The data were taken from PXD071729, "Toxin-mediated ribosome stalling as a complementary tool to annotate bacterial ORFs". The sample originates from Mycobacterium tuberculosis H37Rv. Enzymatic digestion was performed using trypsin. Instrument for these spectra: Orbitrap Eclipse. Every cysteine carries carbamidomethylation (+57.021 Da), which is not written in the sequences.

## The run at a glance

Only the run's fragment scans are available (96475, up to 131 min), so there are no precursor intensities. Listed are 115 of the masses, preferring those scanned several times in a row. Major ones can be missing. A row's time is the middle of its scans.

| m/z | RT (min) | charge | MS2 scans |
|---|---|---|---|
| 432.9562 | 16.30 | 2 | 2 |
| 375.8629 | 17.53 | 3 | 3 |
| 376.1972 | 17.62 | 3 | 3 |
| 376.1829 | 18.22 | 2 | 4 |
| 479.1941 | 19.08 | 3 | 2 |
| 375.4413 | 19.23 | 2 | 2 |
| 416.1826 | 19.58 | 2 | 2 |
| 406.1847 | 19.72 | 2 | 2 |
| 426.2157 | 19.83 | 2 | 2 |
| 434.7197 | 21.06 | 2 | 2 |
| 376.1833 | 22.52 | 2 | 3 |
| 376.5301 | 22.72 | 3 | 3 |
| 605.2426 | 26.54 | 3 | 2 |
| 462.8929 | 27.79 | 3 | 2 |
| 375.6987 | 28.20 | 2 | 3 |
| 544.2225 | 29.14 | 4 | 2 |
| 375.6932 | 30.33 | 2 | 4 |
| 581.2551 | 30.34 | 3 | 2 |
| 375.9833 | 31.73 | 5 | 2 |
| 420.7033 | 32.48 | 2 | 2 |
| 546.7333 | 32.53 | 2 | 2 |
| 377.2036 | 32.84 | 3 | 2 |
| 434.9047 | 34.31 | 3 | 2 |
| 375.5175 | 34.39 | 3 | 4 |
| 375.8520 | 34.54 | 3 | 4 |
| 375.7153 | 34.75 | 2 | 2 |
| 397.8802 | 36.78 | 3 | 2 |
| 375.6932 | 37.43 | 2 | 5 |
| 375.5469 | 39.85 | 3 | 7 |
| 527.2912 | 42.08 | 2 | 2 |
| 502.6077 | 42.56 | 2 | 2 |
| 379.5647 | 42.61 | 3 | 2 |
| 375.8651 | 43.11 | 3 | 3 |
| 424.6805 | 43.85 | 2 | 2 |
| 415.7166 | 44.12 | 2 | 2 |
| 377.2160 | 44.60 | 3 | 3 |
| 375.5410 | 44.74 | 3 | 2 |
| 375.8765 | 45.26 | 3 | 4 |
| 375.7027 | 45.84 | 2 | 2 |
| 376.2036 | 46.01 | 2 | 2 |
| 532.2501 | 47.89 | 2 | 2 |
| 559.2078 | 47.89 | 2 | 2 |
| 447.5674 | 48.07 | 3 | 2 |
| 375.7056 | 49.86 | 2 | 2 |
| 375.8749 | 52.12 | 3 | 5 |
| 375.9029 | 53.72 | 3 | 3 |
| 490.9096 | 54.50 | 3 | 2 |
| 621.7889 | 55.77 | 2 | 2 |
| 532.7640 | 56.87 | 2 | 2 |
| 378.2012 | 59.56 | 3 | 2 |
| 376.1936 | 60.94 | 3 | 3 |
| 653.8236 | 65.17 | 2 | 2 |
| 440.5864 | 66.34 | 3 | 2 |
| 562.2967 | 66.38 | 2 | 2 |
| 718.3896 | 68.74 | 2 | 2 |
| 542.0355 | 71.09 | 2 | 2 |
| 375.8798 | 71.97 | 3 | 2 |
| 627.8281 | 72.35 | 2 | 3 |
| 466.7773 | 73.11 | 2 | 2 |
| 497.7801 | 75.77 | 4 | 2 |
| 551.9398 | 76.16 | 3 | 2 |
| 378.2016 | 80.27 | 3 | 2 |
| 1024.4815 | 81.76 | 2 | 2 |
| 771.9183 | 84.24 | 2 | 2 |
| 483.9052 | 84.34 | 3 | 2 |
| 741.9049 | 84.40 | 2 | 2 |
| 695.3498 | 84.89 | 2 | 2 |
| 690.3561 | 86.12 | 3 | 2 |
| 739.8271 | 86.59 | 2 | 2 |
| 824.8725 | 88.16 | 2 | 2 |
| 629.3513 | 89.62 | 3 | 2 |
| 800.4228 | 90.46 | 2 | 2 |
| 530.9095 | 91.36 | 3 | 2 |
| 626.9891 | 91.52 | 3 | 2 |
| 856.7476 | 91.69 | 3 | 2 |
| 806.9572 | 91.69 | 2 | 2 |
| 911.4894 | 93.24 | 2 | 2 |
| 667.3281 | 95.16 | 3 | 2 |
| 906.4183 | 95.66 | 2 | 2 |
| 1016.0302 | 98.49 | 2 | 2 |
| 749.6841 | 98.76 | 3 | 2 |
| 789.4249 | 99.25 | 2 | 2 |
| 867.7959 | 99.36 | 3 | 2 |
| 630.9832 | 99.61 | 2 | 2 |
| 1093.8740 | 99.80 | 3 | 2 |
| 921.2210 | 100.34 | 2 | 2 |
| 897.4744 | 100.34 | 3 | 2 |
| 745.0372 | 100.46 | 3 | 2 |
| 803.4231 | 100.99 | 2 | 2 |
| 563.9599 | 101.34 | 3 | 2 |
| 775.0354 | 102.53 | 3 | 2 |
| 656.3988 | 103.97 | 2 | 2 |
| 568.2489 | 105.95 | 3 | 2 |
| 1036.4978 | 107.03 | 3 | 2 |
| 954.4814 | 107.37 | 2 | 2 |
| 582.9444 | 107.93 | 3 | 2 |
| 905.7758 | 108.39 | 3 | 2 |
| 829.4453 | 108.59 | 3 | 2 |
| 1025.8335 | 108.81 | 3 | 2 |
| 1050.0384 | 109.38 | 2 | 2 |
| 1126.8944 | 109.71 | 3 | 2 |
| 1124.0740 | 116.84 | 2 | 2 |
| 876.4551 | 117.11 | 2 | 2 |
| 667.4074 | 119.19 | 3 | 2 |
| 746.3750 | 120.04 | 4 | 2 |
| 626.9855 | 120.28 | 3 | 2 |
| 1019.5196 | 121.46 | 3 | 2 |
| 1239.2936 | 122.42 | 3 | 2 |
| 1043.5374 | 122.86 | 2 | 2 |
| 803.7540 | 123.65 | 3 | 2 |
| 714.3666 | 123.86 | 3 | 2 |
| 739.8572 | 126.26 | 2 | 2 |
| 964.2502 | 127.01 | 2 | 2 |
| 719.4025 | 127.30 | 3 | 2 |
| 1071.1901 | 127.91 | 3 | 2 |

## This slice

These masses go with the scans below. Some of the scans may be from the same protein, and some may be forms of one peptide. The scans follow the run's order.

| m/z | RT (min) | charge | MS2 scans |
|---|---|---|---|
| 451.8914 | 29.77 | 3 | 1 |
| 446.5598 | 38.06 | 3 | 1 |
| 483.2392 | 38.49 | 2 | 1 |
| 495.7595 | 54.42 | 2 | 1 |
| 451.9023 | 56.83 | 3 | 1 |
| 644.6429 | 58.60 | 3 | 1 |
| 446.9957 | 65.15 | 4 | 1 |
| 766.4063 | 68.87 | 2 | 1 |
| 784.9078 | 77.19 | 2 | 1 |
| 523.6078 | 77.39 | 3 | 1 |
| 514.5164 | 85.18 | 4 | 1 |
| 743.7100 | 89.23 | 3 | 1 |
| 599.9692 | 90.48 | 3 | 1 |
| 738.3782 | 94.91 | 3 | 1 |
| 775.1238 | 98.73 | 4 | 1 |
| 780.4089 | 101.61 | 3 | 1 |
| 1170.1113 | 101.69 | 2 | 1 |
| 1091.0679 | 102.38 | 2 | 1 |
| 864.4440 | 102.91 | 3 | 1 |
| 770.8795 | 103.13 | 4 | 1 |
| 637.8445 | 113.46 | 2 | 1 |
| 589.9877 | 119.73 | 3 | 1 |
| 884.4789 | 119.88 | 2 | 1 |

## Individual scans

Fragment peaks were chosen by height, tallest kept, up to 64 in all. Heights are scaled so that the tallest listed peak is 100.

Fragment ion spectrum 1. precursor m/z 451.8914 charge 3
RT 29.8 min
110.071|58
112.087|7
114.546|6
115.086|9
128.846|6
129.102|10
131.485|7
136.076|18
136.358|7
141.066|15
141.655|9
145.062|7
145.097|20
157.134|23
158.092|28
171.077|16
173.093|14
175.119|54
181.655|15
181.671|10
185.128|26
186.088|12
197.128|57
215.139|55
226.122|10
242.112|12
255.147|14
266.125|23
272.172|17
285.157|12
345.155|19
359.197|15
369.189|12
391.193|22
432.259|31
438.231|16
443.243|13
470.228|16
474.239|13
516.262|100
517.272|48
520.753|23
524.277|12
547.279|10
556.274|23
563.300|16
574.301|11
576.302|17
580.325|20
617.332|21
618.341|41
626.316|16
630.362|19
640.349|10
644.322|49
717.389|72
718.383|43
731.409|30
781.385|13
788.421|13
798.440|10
Ions assigned: immonium H 110.071; immonium R-NH3 112.087; y1-NH3 158.092; y1 175.119; a2 215.139; y2-NH3 255.147; y2 272.172; y6-CH4SO^2 359.197; y6^2 391.193; y8-CH4SO^2 438.231; y8^2 470.228; y4 516.262; y9^2 520.753; y10^2 556.274; y5-CH4SO 580.325; y5 644.322; y6 781.385; y7-CH4SO 788.421
Match: ELATSAHQPM(ox)PR [99%]
Source protein: Protease HtpX homolog (htpX, P9WHS5)

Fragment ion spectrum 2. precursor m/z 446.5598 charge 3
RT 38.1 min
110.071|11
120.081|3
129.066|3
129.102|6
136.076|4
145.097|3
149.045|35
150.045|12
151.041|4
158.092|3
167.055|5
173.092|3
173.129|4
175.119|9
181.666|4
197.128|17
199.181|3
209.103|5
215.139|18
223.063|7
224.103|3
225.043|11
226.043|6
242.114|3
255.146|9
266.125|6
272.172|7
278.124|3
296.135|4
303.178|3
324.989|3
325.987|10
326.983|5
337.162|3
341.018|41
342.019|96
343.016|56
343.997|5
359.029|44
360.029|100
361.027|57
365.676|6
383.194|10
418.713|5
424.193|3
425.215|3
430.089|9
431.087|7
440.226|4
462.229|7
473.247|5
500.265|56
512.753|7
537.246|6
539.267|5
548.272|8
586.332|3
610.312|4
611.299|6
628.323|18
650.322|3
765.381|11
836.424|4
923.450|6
Relative to scan 1, the neutral mass is about 15.99 Da lighter. Shared peaks include scan 1's y1 and y2. Shifted by that mass, divided by the ion's charge: scan 1's y4 to 500.265, y5 to 628.323, y6 to 765.381, y6^2 to 383.194, y8^2 to 462.229.
Ions assigned: immonium H 110.071; y1-NH3 158.092; y1 175.119; a2 215.139; y2-NH3 255.146; y2 272.172; SAH-H2O internal 278.124; SAH internal 296.135; AHQ internal 337.162; y6^2 383.194; y7^2 418.713; SAHQ internal 424.193; y8^2 462.229; y4 500.265; y9^2 512.753; y10-H2O^2 539.267; y10^2 548.272; y5-NH3 611.299; y5 628.323; y6 765.381; y7 836.424; y8 923.450
Match: ELATSAHQPMPR [99%]
Source protein: Protease HtpX homolog (htpX, P9WHS5)

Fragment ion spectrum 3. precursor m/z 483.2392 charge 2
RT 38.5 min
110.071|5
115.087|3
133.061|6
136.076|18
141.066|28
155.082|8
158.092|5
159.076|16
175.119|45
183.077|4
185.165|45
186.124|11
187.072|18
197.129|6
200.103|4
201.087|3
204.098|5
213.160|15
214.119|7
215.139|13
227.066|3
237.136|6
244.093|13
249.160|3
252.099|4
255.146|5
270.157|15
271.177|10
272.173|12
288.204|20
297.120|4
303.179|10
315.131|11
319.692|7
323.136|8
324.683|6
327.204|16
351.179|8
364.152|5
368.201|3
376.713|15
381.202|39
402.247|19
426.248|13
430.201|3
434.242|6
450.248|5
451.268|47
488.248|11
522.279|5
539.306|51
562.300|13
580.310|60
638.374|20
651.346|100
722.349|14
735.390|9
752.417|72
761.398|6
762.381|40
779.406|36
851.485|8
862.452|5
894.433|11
Ions assigned: immonium Y 136.076; y1-NH3 158.092; a2 159.076; y1 175.119; AE-H2O internal 183.077; b2 187.072; QA internal 200.103; AE internal 201.087; DQ internal 244.093; y2-NH3 271.177; y2 288.204; b3-H2O 297.120; b3 315.131; AEY internal 364.152; y6-H2O^2 381.202; y3-NH3 434.242; y3 451.268; y4-H2O 562.300; y4 580.310; y5 651.346; y6-H2O 761.398; y6-NH3 762.381; y6 779.406; y7 894.433
Match: ADQAEYLR [99%]
Source protein: 5-methyltetrahydropteroyltriglutamate--homocysteine methyltransferase (metE, P9WK07)
Likely co-fragmented peptide: LVNVHVQR, charge 2, m/z 482.79; its peaks: b2 213.160; y2 303.179; b3 327.204; y3 402.247; y4 539.306; y5 638.374; y6 752.417; y7 851.485

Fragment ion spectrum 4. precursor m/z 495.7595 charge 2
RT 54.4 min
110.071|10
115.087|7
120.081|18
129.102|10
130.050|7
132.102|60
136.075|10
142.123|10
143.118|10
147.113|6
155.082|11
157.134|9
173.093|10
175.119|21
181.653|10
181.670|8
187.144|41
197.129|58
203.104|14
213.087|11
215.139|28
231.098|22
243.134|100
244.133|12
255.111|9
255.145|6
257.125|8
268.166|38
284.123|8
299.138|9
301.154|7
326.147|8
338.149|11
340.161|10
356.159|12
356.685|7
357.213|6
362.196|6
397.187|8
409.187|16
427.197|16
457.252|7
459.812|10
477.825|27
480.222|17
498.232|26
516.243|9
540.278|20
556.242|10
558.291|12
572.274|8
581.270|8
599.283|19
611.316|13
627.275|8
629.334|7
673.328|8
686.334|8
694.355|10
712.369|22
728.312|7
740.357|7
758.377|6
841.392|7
Ions assigned: y1 132.102; TA-H2O internal 155.082; TA internal 173.093; a2 187.144; b2-H2O 197.129; TE-CO internal 203.104; TE-H2O internal 213.087; b2 215.139; TE internal 231.098; y2-H2O 243.134; AAGG internal 257.125; b3-H2O 268.166; TAAG internal 301.154; b4 357.213; y3 362.196; b7-H2O 540.278; b7 558.291; b8-H2O 611.316; b8 629.334; b9-H2O 712.369; y9-H2O 758.377; b10-H2O 841.392
Match: ITAAGGSATEL [99%]
Source protein: Large ribosomal subunit protein uL15 (rplO, P9WHD7)

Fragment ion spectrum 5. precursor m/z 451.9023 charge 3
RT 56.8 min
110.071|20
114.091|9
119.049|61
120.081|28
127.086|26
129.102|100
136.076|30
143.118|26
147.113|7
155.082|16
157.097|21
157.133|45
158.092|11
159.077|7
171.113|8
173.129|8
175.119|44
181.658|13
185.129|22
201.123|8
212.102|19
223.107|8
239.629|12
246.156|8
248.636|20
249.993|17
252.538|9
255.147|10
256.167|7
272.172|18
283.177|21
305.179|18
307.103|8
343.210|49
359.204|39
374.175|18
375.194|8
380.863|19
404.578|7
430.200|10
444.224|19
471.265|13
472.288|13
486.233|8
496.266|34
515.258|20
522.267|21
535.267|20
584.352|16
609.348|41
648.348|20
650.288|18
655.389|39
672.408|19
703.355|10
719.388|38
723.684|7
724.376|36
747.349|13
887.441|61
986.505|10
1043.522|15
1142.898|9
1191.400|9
Ions assigned: immonium H 110.071; GP-CO internal 127.086; a2 129.102; immonium Y 136.076; GP internal 155.082; b2 157.097; y1-NH3 158.092; y1 175.119; GPG internal 212.102; y4-H2O^2 239.629; y4^2 248.636; y2-NH3 255.147; y2 272.172; y5^2 305.179; y3 359.204; y10^3 380.863; y7^2 444.224; y4 496.266; y9^2 522.267; y5 609.348; y6 724.376; y7 887.441; y8 986.505; y9 1043.522
Match: GVGPGVYDIHSPR [99%]
Source protein: 5-methyltetrahydropteroyltriglutamate--homocysteine methyltransferase (metE, P9WK07)

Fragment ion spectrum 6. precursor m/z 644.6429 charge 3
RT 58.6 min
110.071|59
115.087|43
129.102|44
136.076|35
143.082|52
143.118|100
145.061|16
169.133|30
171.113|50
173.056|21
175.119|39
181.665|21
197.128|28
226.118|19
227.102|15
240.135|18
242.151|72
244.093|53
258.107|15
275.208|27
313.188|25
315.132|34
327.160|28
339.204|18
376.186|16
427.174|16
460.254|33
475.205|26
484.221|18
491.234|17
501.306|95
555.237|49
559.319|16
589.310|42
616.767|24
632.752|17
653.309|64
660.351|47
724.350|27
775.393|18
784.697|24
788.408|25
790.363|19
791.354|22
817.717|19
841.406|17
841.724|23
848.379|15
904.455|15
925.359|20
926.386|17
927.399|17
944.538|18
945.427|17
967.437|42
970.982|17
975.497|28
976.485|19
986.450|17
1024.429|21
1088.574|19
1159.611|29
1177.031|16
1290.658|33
Ions assigned: immonium H 110.071; immonium Y 136.076; y1 175.119; APA internal 240.135; y5^2 327.160; b7^2 376.186; b4 427.174; b9-H2O^2 475.205; b9^2 484.221; b5-CH4SO 491.234; b5 555.237; y5-CH4SO 589.310; y5 653.309; y6-CH4SO 660.351; y6 724.350; y7-CH4SO 788.408; b9 967.437
Match: AM(ox)HAQPVSELQAPAM(ox)YR [90%]
Source protein: Protease HtpX homolog (htpX, P9WHS5)
Likely co-fragmented peptide: GLAAAADGAAVGCGHAGDGNVHMAIACKDPEKK, charge 5, m/z 644.71; its peaks: b2 171.113; b3 242.151; y2 275.208; b4 313.188; y4 501.306; y7 904.455; y8 975.497; y9 1088.574; y10 1159.611; y11 1290.658

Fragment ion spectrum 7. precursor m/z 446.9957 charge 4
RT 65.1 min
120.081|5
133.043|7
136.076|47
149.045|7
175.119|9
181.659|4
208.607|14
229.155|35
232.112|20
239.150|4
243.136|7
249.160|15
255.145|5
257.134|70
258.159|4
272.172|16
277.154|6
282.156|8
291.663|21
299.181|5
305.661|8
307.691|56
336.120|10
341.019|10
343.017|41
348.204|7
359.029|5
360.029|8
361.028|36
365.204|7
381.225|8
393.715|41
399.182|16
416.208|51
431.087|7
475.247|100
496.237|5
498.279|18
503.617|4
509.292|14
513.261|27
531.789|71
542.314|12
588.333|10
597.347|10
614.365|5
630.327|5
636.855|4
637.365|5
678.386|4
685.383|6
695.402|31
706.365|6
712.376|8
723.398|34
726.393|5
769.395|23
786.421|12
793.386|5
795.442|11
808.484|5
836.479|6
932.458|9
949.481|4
Ions assigned: a1 133.043; immonium Y 136.076; y1 175.119; b3^2 208.607; a2 232.112; LY-CO internal 249.160; y2-NH3 255.145; b4^2 257.134; y4^2 258.159; y2 272.172; LY internal 277.154; b5^2 305.661; y5^2 307.691; YGD internal 336.120; y6^2 365.204; y7^2 393.715; b3-NH3 399.182; b3 416.208; y8^2 475.247; b4-NH3 496.237; y4-NH3 498.279; y13^3 509.292; b4 513.261; y9^2 531.789; y14^3 542.314; y10^2 588.333; y5-NH3 597.347; y11^2 636.855; y12^2 685.383; a6 695.402; b6-NH3 706.365; y6-NH3 712.376; b6 723.398; y7-NH3 769.395; y7 786.421; a7 808.484; b7 836.479; y8-NH3 932.458; y8 949.481
Match: CVRPPILYGDVSRPR [99%]
Source protein: 5-methyltetrahydropteroyltriglutamate--homocysteine methyltransferase (metE, P9WK07)

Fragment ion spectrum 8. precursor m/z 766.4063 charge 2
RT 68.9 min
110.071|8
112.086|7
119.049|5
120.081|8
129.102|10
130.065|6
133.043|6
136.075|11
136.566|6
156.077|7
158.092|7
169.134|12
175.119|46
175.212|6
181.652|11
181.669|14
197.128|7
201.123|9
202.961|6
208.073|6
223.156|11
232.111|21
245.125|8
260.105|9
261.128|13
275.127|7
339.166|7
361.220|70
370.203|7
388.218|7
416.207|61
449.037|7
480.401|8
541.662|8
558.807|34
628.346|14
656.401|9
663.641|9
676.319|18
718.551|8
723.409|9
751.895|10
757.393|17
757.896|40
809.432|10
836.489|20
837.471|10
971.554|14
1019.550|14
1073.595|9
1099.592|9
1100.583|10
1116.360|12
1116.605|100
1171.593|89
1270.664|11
Against scan 7, this peptide measures about 253.16 Da lighter. Recurring here: scan 7's b3, b7 and y1. Moved by the same mass, divided by the ion's charge: scan 7's b4 to 260.105 (b2 here), y12^2 to 558.807 (y10^2 here).
Ions assigned: immonium R-NH3 112.086; a1 133.043; immonium Y 136.075; y1-NH3 158.092; y1 175.119; a2 232.111; y2-NH3 245.125; b2 260.105; y3 361.220; b3 416.207; y10^2 558.807; y11-NH3^2 628.346; precursor-H2O^2 757.393; precursor-NH3^2 757.896; b7 836.489; y9 1019.550; y10 1116.605; b10 1171.593; b11 1270.664
Match: CVRPPILYGDVSR [99%]
Source protein: 5-methyltetrahydropteroyltriglutamate--homocysteine methyltransferase (metE, P9WK07)

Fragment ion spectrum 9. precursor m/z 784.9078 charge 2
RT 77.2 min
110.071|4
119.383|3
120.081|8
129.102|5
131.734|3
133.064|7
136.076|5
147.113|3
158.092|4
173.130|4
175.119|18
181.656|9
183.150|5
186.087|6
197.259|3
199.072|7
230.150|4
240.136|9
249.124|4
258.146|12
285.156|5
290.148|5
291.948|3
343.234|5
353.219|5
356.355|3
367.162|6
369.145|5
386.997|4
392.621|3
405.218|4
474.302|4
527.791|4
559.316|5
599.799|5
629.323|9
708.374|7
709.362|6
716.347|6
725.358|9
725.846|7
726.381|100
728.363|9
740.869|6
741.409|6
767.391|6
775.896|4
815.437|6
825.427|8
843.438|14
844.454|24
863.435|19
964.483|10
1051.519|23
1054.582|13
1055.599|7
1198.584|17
Ions assigned: immonium H 110.071; immonium F 120.081; y1-NH3 158.092; y1 175.119; a3 230.150; b3-H2O 240.136; b3 258.146; y2 290.148; b4-H2O 353.219; y10^2 599.799; y5 629.323; y6-H2O 708.374; y6-NH3 709.362; y6 726.381; y13^2 728.363; precursor-H2O^2 775.896; a8 815.437; b8-H2O 825.427; b8 843.438; y7 863.435; y8 964.483; y9 1051.519; y10 1198.584
Match: IGSLFSTHPPIEDR [99%]
Source protein: Protease HtpX homolog (htpX, P9WHS5)

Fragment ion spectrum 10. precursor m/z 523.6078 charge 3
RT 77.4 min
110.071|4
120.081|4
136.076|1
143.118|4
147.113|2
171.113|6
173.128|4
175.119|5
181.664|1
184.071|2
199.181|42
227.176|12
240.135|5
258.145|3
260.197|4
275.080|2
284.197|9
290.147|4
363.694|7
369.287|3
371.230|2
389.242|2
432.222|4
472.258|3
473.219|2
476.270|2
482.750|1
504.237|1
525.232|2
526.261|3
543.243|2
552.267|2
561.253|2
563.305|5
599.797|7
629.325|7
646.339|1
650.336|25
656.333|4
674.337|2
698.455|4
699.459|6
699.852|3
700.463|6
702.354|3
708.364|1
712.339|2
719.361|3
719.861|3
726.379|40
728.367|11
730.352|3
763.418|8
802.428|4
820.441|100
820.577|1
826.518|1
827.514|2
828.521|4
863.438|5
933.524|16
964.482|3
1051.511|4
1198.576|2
Same neutral mass as scan 9, in a different charge state and at about the same time. The peaks in common include that scan's y5, y6, y7, y8, y9, y10, y10^2 and y13^2.
Ions assigned: immonium H 110.071; immonium F 120.081; a2 143.118; b2 171.113; y1 175.119; b3-H2O 240.135; b3 258.145; y2 290.147; y6^2 363.694; b4 371.230; y7^2 432.222; y8^2 482.750; y9^2 526.261; PPIED internal 552.267; y10^2 599.797; y5 629.325; y11^2 656.333; y12^2 699.852; y6-H2O 708.364; y13-H2O^2 719.361; y13-NH3^2 719.861; y6 726.379; y13^2 728.367; y7 863.438; y8 964.482; y9 1051.511; y10 1198.576
Match: IGSLFSTHPPIEDR [99%]
Source protein: Protease HtpX homolog (htpX, P9WHS5)
Likely co-fragmented peptide: LLGLSSSELK, charge 2, m/z 523.81; its peaks: y1 147.113; b2 227.176; y2 260.197; b3 284.197; y3 389.242; y4 476.270; y5 563.305; y6 650.336; y7 763.418; y8 820.441; y9 933.524

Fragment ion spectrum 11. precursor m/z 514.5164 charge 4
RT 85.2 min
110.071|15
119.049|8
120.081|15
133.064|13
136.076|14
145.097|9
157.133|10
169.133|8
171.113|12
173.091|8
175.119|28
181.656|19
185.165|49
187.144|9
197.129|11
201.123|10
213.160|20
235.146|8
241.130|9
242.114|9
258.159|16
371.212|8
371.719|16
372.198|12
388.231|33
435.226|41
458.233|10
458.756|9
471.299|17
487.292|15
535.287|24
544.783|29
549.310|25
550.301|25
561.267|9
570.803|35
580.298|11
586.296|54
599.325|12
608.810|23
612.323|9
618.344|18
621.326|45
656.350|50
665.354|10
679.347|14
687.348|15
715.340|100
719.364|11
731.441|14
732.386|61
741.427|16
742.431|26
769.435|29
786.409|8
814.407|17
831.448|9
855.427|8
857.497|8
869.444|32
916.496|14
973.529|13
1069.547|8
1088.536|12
Ions assigned: immonium H 110.071; TA-CO internal 145.097; VA internal 171.113; TA internal 173.091; y1 175.119; VT internal 201.123; b2-NH3 241.130; b2 258.159; b3 372.198; y4 388.231; y8^2 435.226; b8^2 458.233; y5 487.292; y10^2 535.287; y11^2 570.803; b16^3 580.298; b5 586.296; y12-H2O^2 612.323; y6 618.344; y12^2 621.326; a6 687.348; b6 715.340; b13^2 719.364; y7 732.386; a7 786.409; b7 814.407; y8 869.444; y10 1069.547
Match: TRNVDEVTASLHNMVAAAR [99%]
Source protein: 5-methyltetrahydropteroyltriglutamate--homocysteine methyltransferase (metE, P9WK07)

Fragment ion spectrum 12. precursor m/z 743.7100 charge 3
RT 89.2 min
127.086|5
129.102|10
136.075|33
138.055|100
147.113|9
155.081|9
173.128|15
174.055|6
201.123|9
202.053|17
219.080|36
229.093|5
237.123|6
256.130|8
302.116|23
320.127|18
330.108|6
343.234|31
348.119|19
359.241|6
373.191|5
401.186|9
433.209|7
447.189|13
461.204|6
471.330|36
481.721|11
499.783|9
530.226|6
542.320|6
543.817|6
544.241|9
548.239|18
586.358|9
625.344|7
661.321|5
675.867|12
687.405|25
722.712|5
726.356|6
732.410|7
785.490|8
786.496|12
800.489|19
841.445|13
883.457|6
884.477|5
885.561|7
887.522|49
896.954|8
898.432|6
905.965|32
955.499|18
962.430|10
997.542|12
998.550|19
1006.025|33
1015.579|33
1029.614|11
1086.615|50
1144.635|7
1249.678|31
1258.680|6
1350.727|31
Ions assigned: y1-H2O 129.102; immonium Y 136.075; y1 147.113; b2-CH4SO 155.081; TV-CO internal 173.128; TV internal 201.123; b2 219.080; b3-CH4SO 256.130; b3-H2O 302.116; b3 320.127; EW(diox)-H2O internal 330.108; y3 343.234; EW(diox) internal 348.119; b4-H2O 401.186; W(diox)IT internal 433.209; VEW(diox) internal 447.189; EW(diox)I internal 461.204; y4 471.330; y9-NH3^2 499.783; b5-H2O 530.226; y10^2 543.817; b5 548.239; y5 586.358; y11^2 625.344; y12^2 675.867; y6 687.405; y13^2 732.410; y7 800.489; y14^2 841.445; y8 887.522; y15-H2O^2 896.954; y15^2 905.965; y16^2 955.499; b8-H2O 962.430; y9-NH3 998.550; y17^2 1006.025; y9 1015.579; y10 1086.615; y11 1249.678; y12 1350.727
Match: AM(ox)TVEW(diox)ITYAQSLTDKPVK [90%]
Source protein: 5-methyltetrahydropteroyltriglutamate--homocysteine methyltransferase (metE, P9WK07)

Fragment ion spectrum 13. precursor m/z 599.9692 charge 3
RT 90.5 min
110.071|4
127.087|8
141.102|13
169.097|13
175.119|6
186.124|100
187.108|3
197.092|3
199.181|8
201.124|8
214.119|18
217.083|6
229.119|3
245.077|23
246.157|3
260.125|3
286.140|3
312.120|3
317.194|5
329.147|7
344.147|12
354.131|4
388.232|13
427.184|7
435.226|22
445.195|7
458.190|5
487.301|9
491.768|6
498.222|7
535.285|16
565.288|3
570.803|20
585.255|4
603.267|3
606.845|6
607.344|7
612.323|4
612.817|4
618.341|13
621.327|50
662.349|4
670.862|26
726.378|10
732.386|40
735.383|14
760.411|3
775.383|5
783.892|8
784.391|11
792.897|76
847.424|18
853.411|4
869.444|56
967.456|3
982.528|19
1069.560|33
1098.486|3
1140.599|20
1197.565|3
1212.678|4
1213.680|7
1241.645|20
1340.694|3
Against scan 11, this peptide measures about 257.15 Da lighter. Shared peaks include scan 11's y6, y7, y8, y8^2, y10, y10^2, y11^2 and y12^2. Moved by the same mass: that scan's b5 to 329.147 (b3 here), b6 to 458.190 (b4 here).
Ions assigned: immonium H 110.071; y1 175.119; a2 186.124; b2-NH3 197.092; VT internal 201.124; b2 214.119; DE-CO internal 217.083; EV internal 229.119; DE internal 245.077; y2 246.157; TAS internal 260.125; b3-NH3 312.120; y3 317.194; b3 329.147; VDE internal 344.147; y4 388.232; y8^2 435.226; DEVT internal 445.195; b4 458.190; y5 487.301; y9^2 491.768; y10^2 535.285; y11^2 570.803; y12-H2O^2 612.323; y12-NH3^2 612.817; y6 618.341; y12^2 621.327; y13-NH3^2 662.349; y13^2 670.862; y14-H2O^2 726.378; y7 732.386; y14^2 735.383; y15-H2O^2 783.892; y15-H2O^2+i 784.391; y15^2 792.897; y8 869.444; y9 982.528; y10 1069.560; y11 1140.599; y12 1241.645
Match: NVDEVTASLHNMVAAAR [99%]
Source protein: 5-methyltetrahydropteroyltriglutamate--homocysteine methyltransferase (metE, P9WK07)

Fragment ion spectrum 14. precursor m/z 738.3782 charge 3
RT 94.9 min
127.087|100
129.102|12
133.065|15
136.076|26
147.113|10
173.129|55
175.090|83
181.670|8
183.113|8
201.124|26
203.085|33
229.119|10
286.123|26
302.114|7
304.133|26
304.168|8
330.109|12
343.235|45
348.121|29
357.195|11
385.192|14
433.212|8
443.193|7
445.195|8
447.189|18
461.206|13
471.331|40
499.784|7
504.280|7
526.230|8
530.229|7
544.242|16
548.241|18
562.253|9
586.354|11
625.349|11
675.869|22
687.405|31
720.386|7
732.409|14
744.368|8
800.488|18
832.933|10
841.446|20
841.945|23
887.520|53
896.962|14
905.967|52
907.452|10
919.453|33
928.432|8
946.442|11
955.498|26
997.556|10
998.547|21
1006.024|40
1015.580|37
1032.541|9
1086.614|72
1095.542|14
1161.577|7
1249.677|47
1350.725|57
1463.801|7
Relative to scan 12, the neutral mass is about 16.00 Da lighter. Shared peaks include scan 12's y11^2, y12, y12^2, y13^2, y14^2, y15^2, y16^2 and y17^2. Shifted by that mass: scan 12's b2 to 203.085, b3 to 304.133.
Ions assigned: y1-H2O 129.102; immonium Y 136.076; y1 147.113; TV-CO internal 173.129; a2 175.090; TV-H2O internal 183.113; TV internal 201.124; b2 203.085; VE internal 229.119; b3-H2O 286.123; b3 304.133; EW(diox)-H2O internal 330.109; y3 343.235; EW(diox) internal 348.121; b4-H2O 385.192; W(diox)IT internal 433.212; EW(diox)I-H2O internal 443.193; VEW(diox) internal 447.189; EW(diox)I internal 461.206; y4 471.331; y9-NH3^2 499.784; EW(diox)IT internal 562.253; y5 586.354; y11^2 625.349; y12^2 675.869; y6 687.405; y13^2 732.409; y7 800.488; y14-NH3^2 832.933; y14^2 841.446; y14^2+i 841.945; y8 887.520; y15-H2O^2 896.962; y15^2 905.967; b8-H2O 946.442; y16^2 955.498; y9-NH3 998.547; y17^2 1006.024; y9 1015.580; y10 1086.614; y11 1249.677; y12 1350.725; y13 1463.801
Match: AMTVEW(diox)ITYAQSLTDKPVK [90%]
Source protein: 5-methyltetrahydropteroyltriglutamate--homocysteine methyltransferase (metE, P9WK07)

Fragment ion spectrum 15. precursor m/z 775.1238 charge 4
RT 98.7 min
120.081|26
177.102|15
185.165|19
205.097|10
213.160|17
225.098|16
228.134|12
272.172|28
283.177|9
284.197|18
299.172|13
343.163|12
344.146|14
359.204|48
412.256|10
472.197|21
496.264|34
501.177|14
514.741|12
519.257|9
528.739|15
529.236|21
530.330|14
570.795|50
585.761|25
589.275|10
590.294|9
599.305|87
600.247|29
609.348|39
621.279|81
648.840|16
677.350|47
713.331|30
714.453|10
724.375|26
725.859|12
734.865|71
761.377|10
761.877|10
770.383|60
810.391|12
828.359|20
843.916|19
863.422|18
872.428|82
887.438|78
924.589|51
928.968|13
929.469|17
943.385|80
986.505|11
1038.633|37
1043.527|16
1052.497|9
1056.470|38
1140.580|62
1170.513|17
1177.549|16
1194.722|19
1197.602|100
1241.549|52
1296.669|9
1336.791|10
Compared with scan 5, the neutral mass is about 1743.78 Da heavier. Shared peaks include scan 5's y2, y3, y4, y5, y6, y7, y8 and y9.
Ions assigned: immonium F 120.081; GF-CO internal 177.102; VL-CO internal 185.165; GF internal 205.097; VL internal 213.160; b2 225.098; LN internal 228.134; y2 272.172; LNA internal 299.172; DLN internal 343.163; LDD internal 344.146; y3 359.204; LNAI internal 412.256; b8^2 472.197; y4 496.264; b4 501.177; b9^2 528.739; y10^2 570.795; b10^2 585.761; y11-H2O^2 590.294; y11^2 599.305; b5 600.247; y5 609.348; b11^2 621.279; y12^2 648.840; y13^2 677.350; b6 713.331; y6 724.375; y14-H2O^2 725.859; y14^2 734.865; y15-H2O^2 761.377; y15-H2O^2+i 761.877; y15^2 770.383; b7 828.359; y16^2 843.916; y17-H2O^2 863.422; y17^2 872.428; y7 887.438; y18^2 928.968; y18^2+i 929.469; b8 943.385; y8 986.505; y9 1043.527; b9 1056.470; y10 1140.580; b10 1170.513; b11-CH4SO 1177.549; y11 1197.602; b11 1241.549; y12 1296.669
Match: SHM(ox)EVLDDLNAIGFAN(deam)GVGPGVYDIHSPR [99%]
Source protein: 5-methyltetrahydropteroyltriglutamate--homocysteine methyltransferase (metE, P9WK07)

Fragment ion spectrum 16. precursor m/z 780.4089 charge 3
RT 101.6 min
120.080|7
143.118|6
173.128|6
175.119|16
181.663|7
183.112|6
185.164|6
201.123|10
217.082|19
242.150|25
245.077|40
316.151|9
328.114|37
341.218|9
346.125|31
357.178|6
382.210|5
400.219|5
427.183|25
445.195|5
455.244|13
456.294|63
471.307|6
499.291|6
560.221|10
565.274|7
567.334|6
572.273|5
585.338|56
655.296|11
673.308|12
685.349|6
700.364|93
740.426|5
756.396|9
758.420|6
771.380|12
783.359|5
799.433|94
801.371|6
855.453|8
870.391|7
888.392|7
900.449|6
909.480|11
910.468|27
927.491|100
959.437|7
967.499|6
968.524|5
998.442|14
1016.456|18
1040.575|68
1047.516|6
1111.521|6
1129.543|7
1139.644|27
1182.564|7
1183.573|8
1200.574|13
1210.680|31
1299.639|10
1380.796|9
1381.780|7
Ions assigned: TV-CO internal 173.128; y1 175.119; TV-H2O internal 183.112; TV internal 201.123; a2 217.082; LQ internal 242.150; b2 245.077; TVD internal 316.151; b3-H2O 328.114; VIQ internal 341.218; b3 346.125; DLQ internal 357.178; y7^2 400.219; b4-H2O 427.183; b4 445.195; y8-H2O^2 455.244; y4 456.294; b5 560.221; y5 585.338; b6-H2O 655.296; b6 673.308; y6 700.364; b7-H2O 783.359; y7 799.433; b7 801.371; b8-H2O 870.391; b8 888.392; y8-H2O 909.480; y8-NH3 910.468; y8 927.491; b9 959.437; b10-H2O 998.442; b10 1016.456; y9 1040.575; b11-H2O 1111.521; b11 1129.543; y10 1139.644; b12-H2O 1182.564; b12-H2O+i 1183.573; b12 1200.574; y11 1210.680; b13 1299.639; y13 1380.796
Match: DETVDLQSAGIAVIQVDEPALR [99%]
Source protein: 5-methyltetrahydropteroyltriglutamate--homocysteine methyltransferase (metE, P9WK07)

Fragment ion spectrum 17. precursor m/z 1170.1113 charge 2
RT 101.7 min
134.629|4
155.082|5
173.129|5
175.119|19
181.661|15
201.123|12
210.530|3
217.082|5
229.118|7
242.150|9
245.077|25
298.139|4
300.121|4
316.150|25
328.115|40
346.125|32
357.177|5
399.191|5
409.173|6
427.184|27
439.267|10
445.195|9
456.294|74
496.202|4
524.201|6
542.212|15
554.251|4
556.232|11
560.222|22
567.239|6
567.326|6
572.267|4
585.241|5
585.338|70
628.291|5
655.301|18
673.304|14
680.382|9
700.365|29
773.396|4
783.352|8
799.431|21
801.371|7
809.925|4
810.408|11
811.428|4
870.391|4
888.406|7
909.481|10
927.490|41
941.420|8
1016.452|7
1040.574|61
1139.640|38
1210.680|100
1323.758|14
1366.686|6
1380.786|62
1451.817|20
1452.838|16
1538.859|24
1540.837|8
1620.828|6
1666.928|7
Same neutral mass as scan 16, at another charge and at about the same time. Recurring here: that scan's y5, y6, y7, y8, y9, y10, y11 and y13.
Ions assigned: TV-CO internal 173.129; y1 175.119; TV internal 201.123; a2 217.082; DL internal 229.118; LQ internal 242.150; b2 245.077; EPA internal 298.139; TVD internal 316.150; b3-H2O 328.115; b3 346.125; DLQ internal 357.177; b4-H2O 427.184; y4-NH3 439.267; b4 445.195; y4 456.294; b5-H2O 542.212; b5 560.222; y5-H2O 567.326; y5 585.338; b6-H2O 655.301; b6 673.304; y6 700.365; b7-H2O 783.352; y7 799.431; b7 801.371; b8-H2O 870.391; b8 888.406; y8-H2O 909.481; y8 927.490; b9-H2O 941.420; b10 1016.452; y9 1040.574; y10 1139.640; y11 1210.680; y12 1323.758; y13 1380.786; y14 1451.817; y15 1538.859; y16 1666.928
Match: DETVDLQSAGIAVIQVDEPALR [99%]
Source protein: 5-methyltetrahydropteroyltriglutamate--homocysteine methyltransferase (metE, P9WK07)

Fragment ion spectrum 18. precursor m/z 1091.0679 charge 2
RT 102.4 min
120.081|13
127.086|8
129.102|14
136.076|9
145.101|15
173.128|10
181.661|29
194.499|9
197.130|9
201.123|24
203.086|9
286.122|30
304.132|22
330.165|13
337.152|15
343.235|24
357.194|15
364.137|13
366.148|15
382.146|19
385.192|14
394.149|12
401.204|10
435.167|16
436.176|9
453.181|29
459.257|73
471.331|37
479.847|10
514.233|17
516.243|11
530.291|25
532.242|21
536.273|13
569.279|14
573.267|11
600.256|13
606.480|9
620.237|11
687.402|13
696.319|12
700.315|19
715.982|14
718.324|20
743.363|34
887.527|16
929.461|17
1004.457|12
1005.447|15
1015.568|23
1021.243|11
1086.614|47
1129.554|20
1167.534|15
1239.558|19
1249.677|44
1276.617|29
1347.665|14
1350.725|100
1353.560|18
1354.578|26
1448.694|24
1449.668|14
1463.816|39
Compared with scan 14, the neutral mass is about 31.99 Da lighter. The peaks in common include scan 14's y4, y6, y8, y9, y10, y11, y12 and y13.
Ions assigned: y1-H2O 129.102; immonium Y 136.076; TV-CO internal 173.128; PV internal 197.130; TV internal 201.123; b2 203.086; b3-H2O 286.122; b3 304.132; TVE internal 330.165; y3 343.235; b4-H2O 385.192; y4 471.331; b5-H2O 514.233; TVEW internal 516.243; b5 532.242; y6 687.402; b6-H2O 700.315; b6 718.324; y8 887.527; y9 1015.568; y10 1086.614; y11 1249.677; b11-H2O 1276.617; y12 1350.725; y13 1463.816
Match: AMTVEWITYAQSLTDKPVK [99%]
Source protein: 5-methyltetrahydropteroyltriglutamate--homocysteine methyltransferase (metE, P9WK07)

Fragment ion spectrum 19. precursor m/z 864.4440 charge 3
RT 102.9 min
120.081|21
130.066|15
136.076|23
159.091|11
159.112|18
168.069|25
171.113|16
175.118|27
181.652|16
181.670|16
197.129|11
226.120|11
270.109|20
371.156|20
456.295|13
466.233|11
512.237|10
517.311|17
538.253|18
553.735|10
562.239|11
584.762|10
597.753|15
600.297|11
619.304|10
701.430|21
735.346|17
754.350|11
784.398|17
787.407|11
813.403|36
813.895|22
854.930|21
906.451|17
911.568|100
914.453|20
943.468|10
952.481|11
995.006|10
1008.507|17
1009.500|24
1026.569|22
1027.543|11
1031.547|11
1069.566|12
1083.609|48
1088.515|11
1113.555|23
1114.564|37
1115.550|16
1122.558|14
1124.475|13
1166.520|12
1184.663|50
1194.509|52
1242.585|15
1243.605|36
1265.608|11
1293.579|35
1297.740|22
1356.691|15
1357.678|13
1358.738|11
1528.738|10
Ions assigned: immonium Y 136.076; y1 175.118; GDP internal 270.109; TGDP internal 371.156; y9^2 456.295; y5 517.311; b10^2 562.239; b11^2 597.753; y7 701.430; b6 735.346; b14^2 754.350; y9 911.568; y11 1083.609; y12 1184.663; b11 1194.509; b12 1293.579; y13 1297.740
Match: SREYQADESGAVLTGDPLALASALR as its M+1 isotope [90%]
Source protein: Protease HtpX homolog (htpX, P9WHS5)

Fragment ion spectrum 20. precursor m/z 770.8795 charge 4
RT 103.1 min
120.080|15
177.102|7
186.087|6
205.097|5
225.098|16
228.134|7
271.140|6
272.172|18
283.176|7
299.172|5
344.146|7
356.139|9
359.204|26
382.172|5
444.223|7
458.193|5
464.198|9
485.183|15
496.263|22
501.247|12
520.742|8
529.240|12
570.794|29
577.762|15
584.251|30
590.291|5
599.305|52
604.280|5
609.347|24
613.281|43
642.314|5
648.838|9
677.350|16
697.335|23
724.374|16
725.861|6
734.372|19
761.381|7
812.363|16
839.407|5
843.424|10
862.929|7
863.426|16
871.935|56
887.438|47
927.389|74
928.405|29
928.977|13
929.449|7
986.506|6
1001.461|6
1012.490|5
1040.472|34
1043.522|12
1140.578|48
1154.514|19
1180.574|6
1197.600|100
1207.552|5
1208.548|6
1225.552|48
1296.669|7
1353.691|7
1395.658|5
Relative to scan 5, the neutral mass is about 1726.80 Da heavier. Shared peaks include scan 5's y3, y4, y5, y6, y7, y7^2, y8 and y9.
Ions assigned: immonium F 120.080; GF-CO internal 177.102; NA internal 186.087; GF internal 205.097; b2 225.098; LN internal 228.134; NGV internal 271.140; y2 272.172; LNA internal 299.172; LDD internal 344.146; b3 356.139; y3 359.204; y7^2 444.223; b8^2 464.198; b4 485.183; y4 496.263; b9^2 520.742; YDIH internal 529.240; y10^2 570.794; b10^2 577.762; b5 584.251; y11^2 599.305; b11-H2O^2 604.280; y5 609.347; b11^2 613.281; y12^2 648.838; y13^2 677.350; b6 697.335; y6 724.374; y14-NH3^2 725.861; y14^2 734.372; y15-NH3^2 761.381; b7 812.363; y16^2 843.424; y17-H2O^2 862.929; y17-NH3^2 863.426; y17^2 871.935; y7 887.438; b8 927.389; y8 986.506; b9 1040.472; y9 1043.522; y10 1140.578; b10 1154.514; y11-NH3 1180.574; y11 1197.600; b11-H2O 1207.552; b11-H2O+i 1208.548; b11 1225.552; y12 1296.669; y13 1353.691; b13 1395.658
Match: SHMEVLDDLNAIGFANGVGPGVYDIHSPR [99%]
Source protein: 5-methyltetrahydropteroyltriglutamate--homocysteine methyltransferase (metE, P9WK07)

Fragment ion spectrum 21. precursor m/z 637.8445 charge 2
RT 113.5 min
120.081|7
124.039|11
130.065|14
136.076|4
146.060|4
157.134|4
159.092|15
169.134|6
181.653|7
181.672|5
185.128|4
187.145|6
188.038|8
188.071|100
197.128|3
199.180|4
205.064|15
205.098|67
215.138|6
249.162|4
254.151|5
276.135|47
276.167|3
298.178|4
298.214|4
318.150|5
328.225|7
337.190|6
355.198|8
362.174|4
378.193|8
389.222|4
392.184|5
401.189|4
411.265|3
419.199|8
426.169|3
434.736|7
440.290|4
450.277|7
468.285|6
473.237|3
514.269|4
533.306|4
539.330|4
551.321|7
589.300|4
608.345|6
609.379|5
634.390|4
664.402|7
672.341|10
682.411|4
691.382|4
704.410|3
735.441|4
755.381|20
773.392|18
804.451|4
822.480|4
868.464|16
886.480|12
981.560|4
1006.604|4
Ions assigned: LA-CO internal 157.134; immonium W 159.092; PV-CO internal 169.134; LA internal 185.128; LT-CO internal 187.145; PV internal 197.128; b2 205.064; y1 205.098; LT internal 215.138; b3-CH4SO 254.151; y2 276.135; PVT internal 298.178; ILA internal 298.214; b3 318.150; TIL internal 328.225; b4-CH4SO 355.198; M(ox)LT internal 362.174; y3 389.222; b4-H2O 401.189; PVTI internal 411.265; b4 419.199; b7-CH4SO 608.345; b7 672.341; b8-H2O 755.381; b8 773.392; b9-CH4SO 822.480; b9-H2O 868.464; b9 886.480; b10-H2O 981.560; b11-CH4SO 1006.604
Match: GM(ox)LTGPVTILAW [99%]
Source protein: 5-methyltetrahydropteroyltriglutamate--homocysteine methyltransferase (metE, P9WK07)

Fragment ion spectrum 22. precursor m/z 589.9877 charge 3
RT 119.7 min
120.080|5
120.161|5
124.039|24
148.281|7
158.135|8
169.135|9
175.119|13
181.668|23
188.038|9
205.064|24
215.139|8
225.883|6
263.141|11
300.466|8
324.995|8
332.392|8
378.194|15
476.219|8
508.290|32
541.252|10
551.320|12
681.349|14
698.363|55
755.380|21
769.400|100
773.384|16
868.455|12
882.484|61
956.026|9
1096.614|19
Against scan 21, this peptide measures about 493.27 Da heavier. The peaks in common include that scan's b2 and b8. Shifted by that mass: that scan's y1 to 698.363 (y5 here), y2 to 769.400 (y6 here), y3 to 882.484 (y7 here).
Ions assigned: immonium F 120.080; y1 175.119; b2 205.064; LT internal 215.139; b5 476.219; y4 508.290; y5 698.363; b8-H2O 755.380; y6 769.400; b8 773.384; b9-H2O 868.455; y7 882.484; y9 1096.614
Match: GM(ox)LTGPVTILAW(kyn)SFVR [90%]
Source protein: 5-methyltetrahydropteroyltriglutamate--homocysteine methyltransferase (metE, P9WK07)

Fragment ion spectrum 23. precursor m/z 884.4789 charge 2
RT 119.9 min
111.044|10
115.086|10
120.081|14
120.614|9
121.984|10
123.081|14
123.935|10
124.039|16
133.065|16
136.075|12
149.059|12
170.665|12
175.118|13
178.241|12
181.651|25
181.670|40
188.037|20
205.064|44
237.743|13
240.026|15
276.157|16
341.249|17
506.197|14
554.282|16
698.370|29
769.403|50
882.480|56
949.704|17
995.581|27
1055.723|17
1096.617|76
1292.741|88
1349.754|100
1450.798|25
The same neutral mass as scan 22, at another charge and at about the same time. The peaks in common include that scan's b2, y1, y5, y6, y7 and y9.
Ions assigned: immonium F 120.081; y1 175.118; b2 205.064; y5 698.370; y6 769.403; y7 882.480; y8 995.581; y9 1096.617; y11 1292.741; y12 1349.754; y13 1450.798
Match: GM(ox)LTGPVTILAW(kyn)SFVR [85%]
Source protein: 5-methyltetrahydropteroyltriglutamate--homocysteine methyltransferase (metE, P9WK07)

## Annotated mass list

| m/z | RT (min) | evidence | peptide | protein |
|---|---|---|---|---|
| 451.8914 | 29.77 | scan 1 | ELATSAHQPM(ox)PR | htpX |
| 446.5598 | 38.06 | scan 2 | ELATSAHQPMPR | htpX |
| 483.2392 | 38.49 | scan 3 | ADQAEYLR | metE |
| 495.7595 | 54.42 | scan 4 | ITAAGGSATEL | rplO |
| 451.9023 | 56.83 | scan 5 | GVGPGVYDIHSPR | metE |
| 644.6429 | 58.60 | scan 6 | AM(ox)HAQPVSELQAPAM(ox)YR | htpX |
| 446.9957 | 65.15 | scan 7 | CVRPPILYGDVSRPR | metE |
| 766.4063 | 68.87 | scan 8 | CVRPPILYGDVSR | metE |
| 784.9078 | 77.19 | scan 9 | IGSLFSTHPPIEDR | htpX |
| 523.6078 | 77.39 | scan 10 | IGSLFSTHPPIEDR | htpX |
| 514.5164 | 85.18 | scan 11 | TRNVDEVTASLHNMVAAAR | metE |
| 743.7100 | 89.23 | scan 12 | AM(ox)TVEW(diox)ITYAQSLTDKPVK | metE |
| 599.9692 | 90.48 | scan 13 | NVDEVTASLHNMVAAAR | metE |
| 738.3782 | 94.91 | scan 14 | AMTVEW(diox)ITYAQSLTDKPVK | metE |
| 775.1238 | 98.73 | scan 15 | SHM(ox)EVLDDLNAIGFAN(deam)GVGPGVYDIHSPR | metE |
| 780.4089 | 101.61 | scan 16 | DETVDLQSAGIAVIQVDEPALR | metE |
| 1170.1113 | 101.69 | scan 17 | DETVDLQSAGIAVIQVDEPALR | metE |
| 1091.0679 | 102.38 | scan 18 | AMTVEWITYAQSLTDKPVK | metE |
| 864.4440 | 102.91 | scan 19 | SREYQADESGAVLTGDPLALASALR as its M+1 isotope | htpX |
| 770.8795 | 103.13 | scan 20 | SHMEVLDDLNAIGFANGVGPGVYDIHSPR | metE |
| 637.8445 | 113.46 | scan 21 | GM(ox)LTGPVTILAW | metE |
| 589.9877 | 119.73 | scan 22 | GM(ox)LTGPVTILAW(kyn)SFVR | metE |
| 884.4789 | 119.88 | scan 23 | GM(ox)LTGPVTILAW(kyn)SFVR | metE |

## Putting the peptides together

- Scans 1, 2, 6, 9, 10 and 19: 4 peptides of Protease HtpX homolog (htpX, P9WHS5). These scans cover residues 60-76, 80-91, 204-228 and 263-276 of its 286 residues.
- Scans 3, 5, 7, 8, 11, 12, 13, 14, 15, 16, 17, 18, 20, 21, 22 and 23: 11 peptides of 5-methyltetrahydropteroyltriglutamate--homocysteine methyltransferase (metE, P9WK07). These scans cover residues 522-571, 589-610, 618-625, 675-703 and 736-754 of its 759 residues.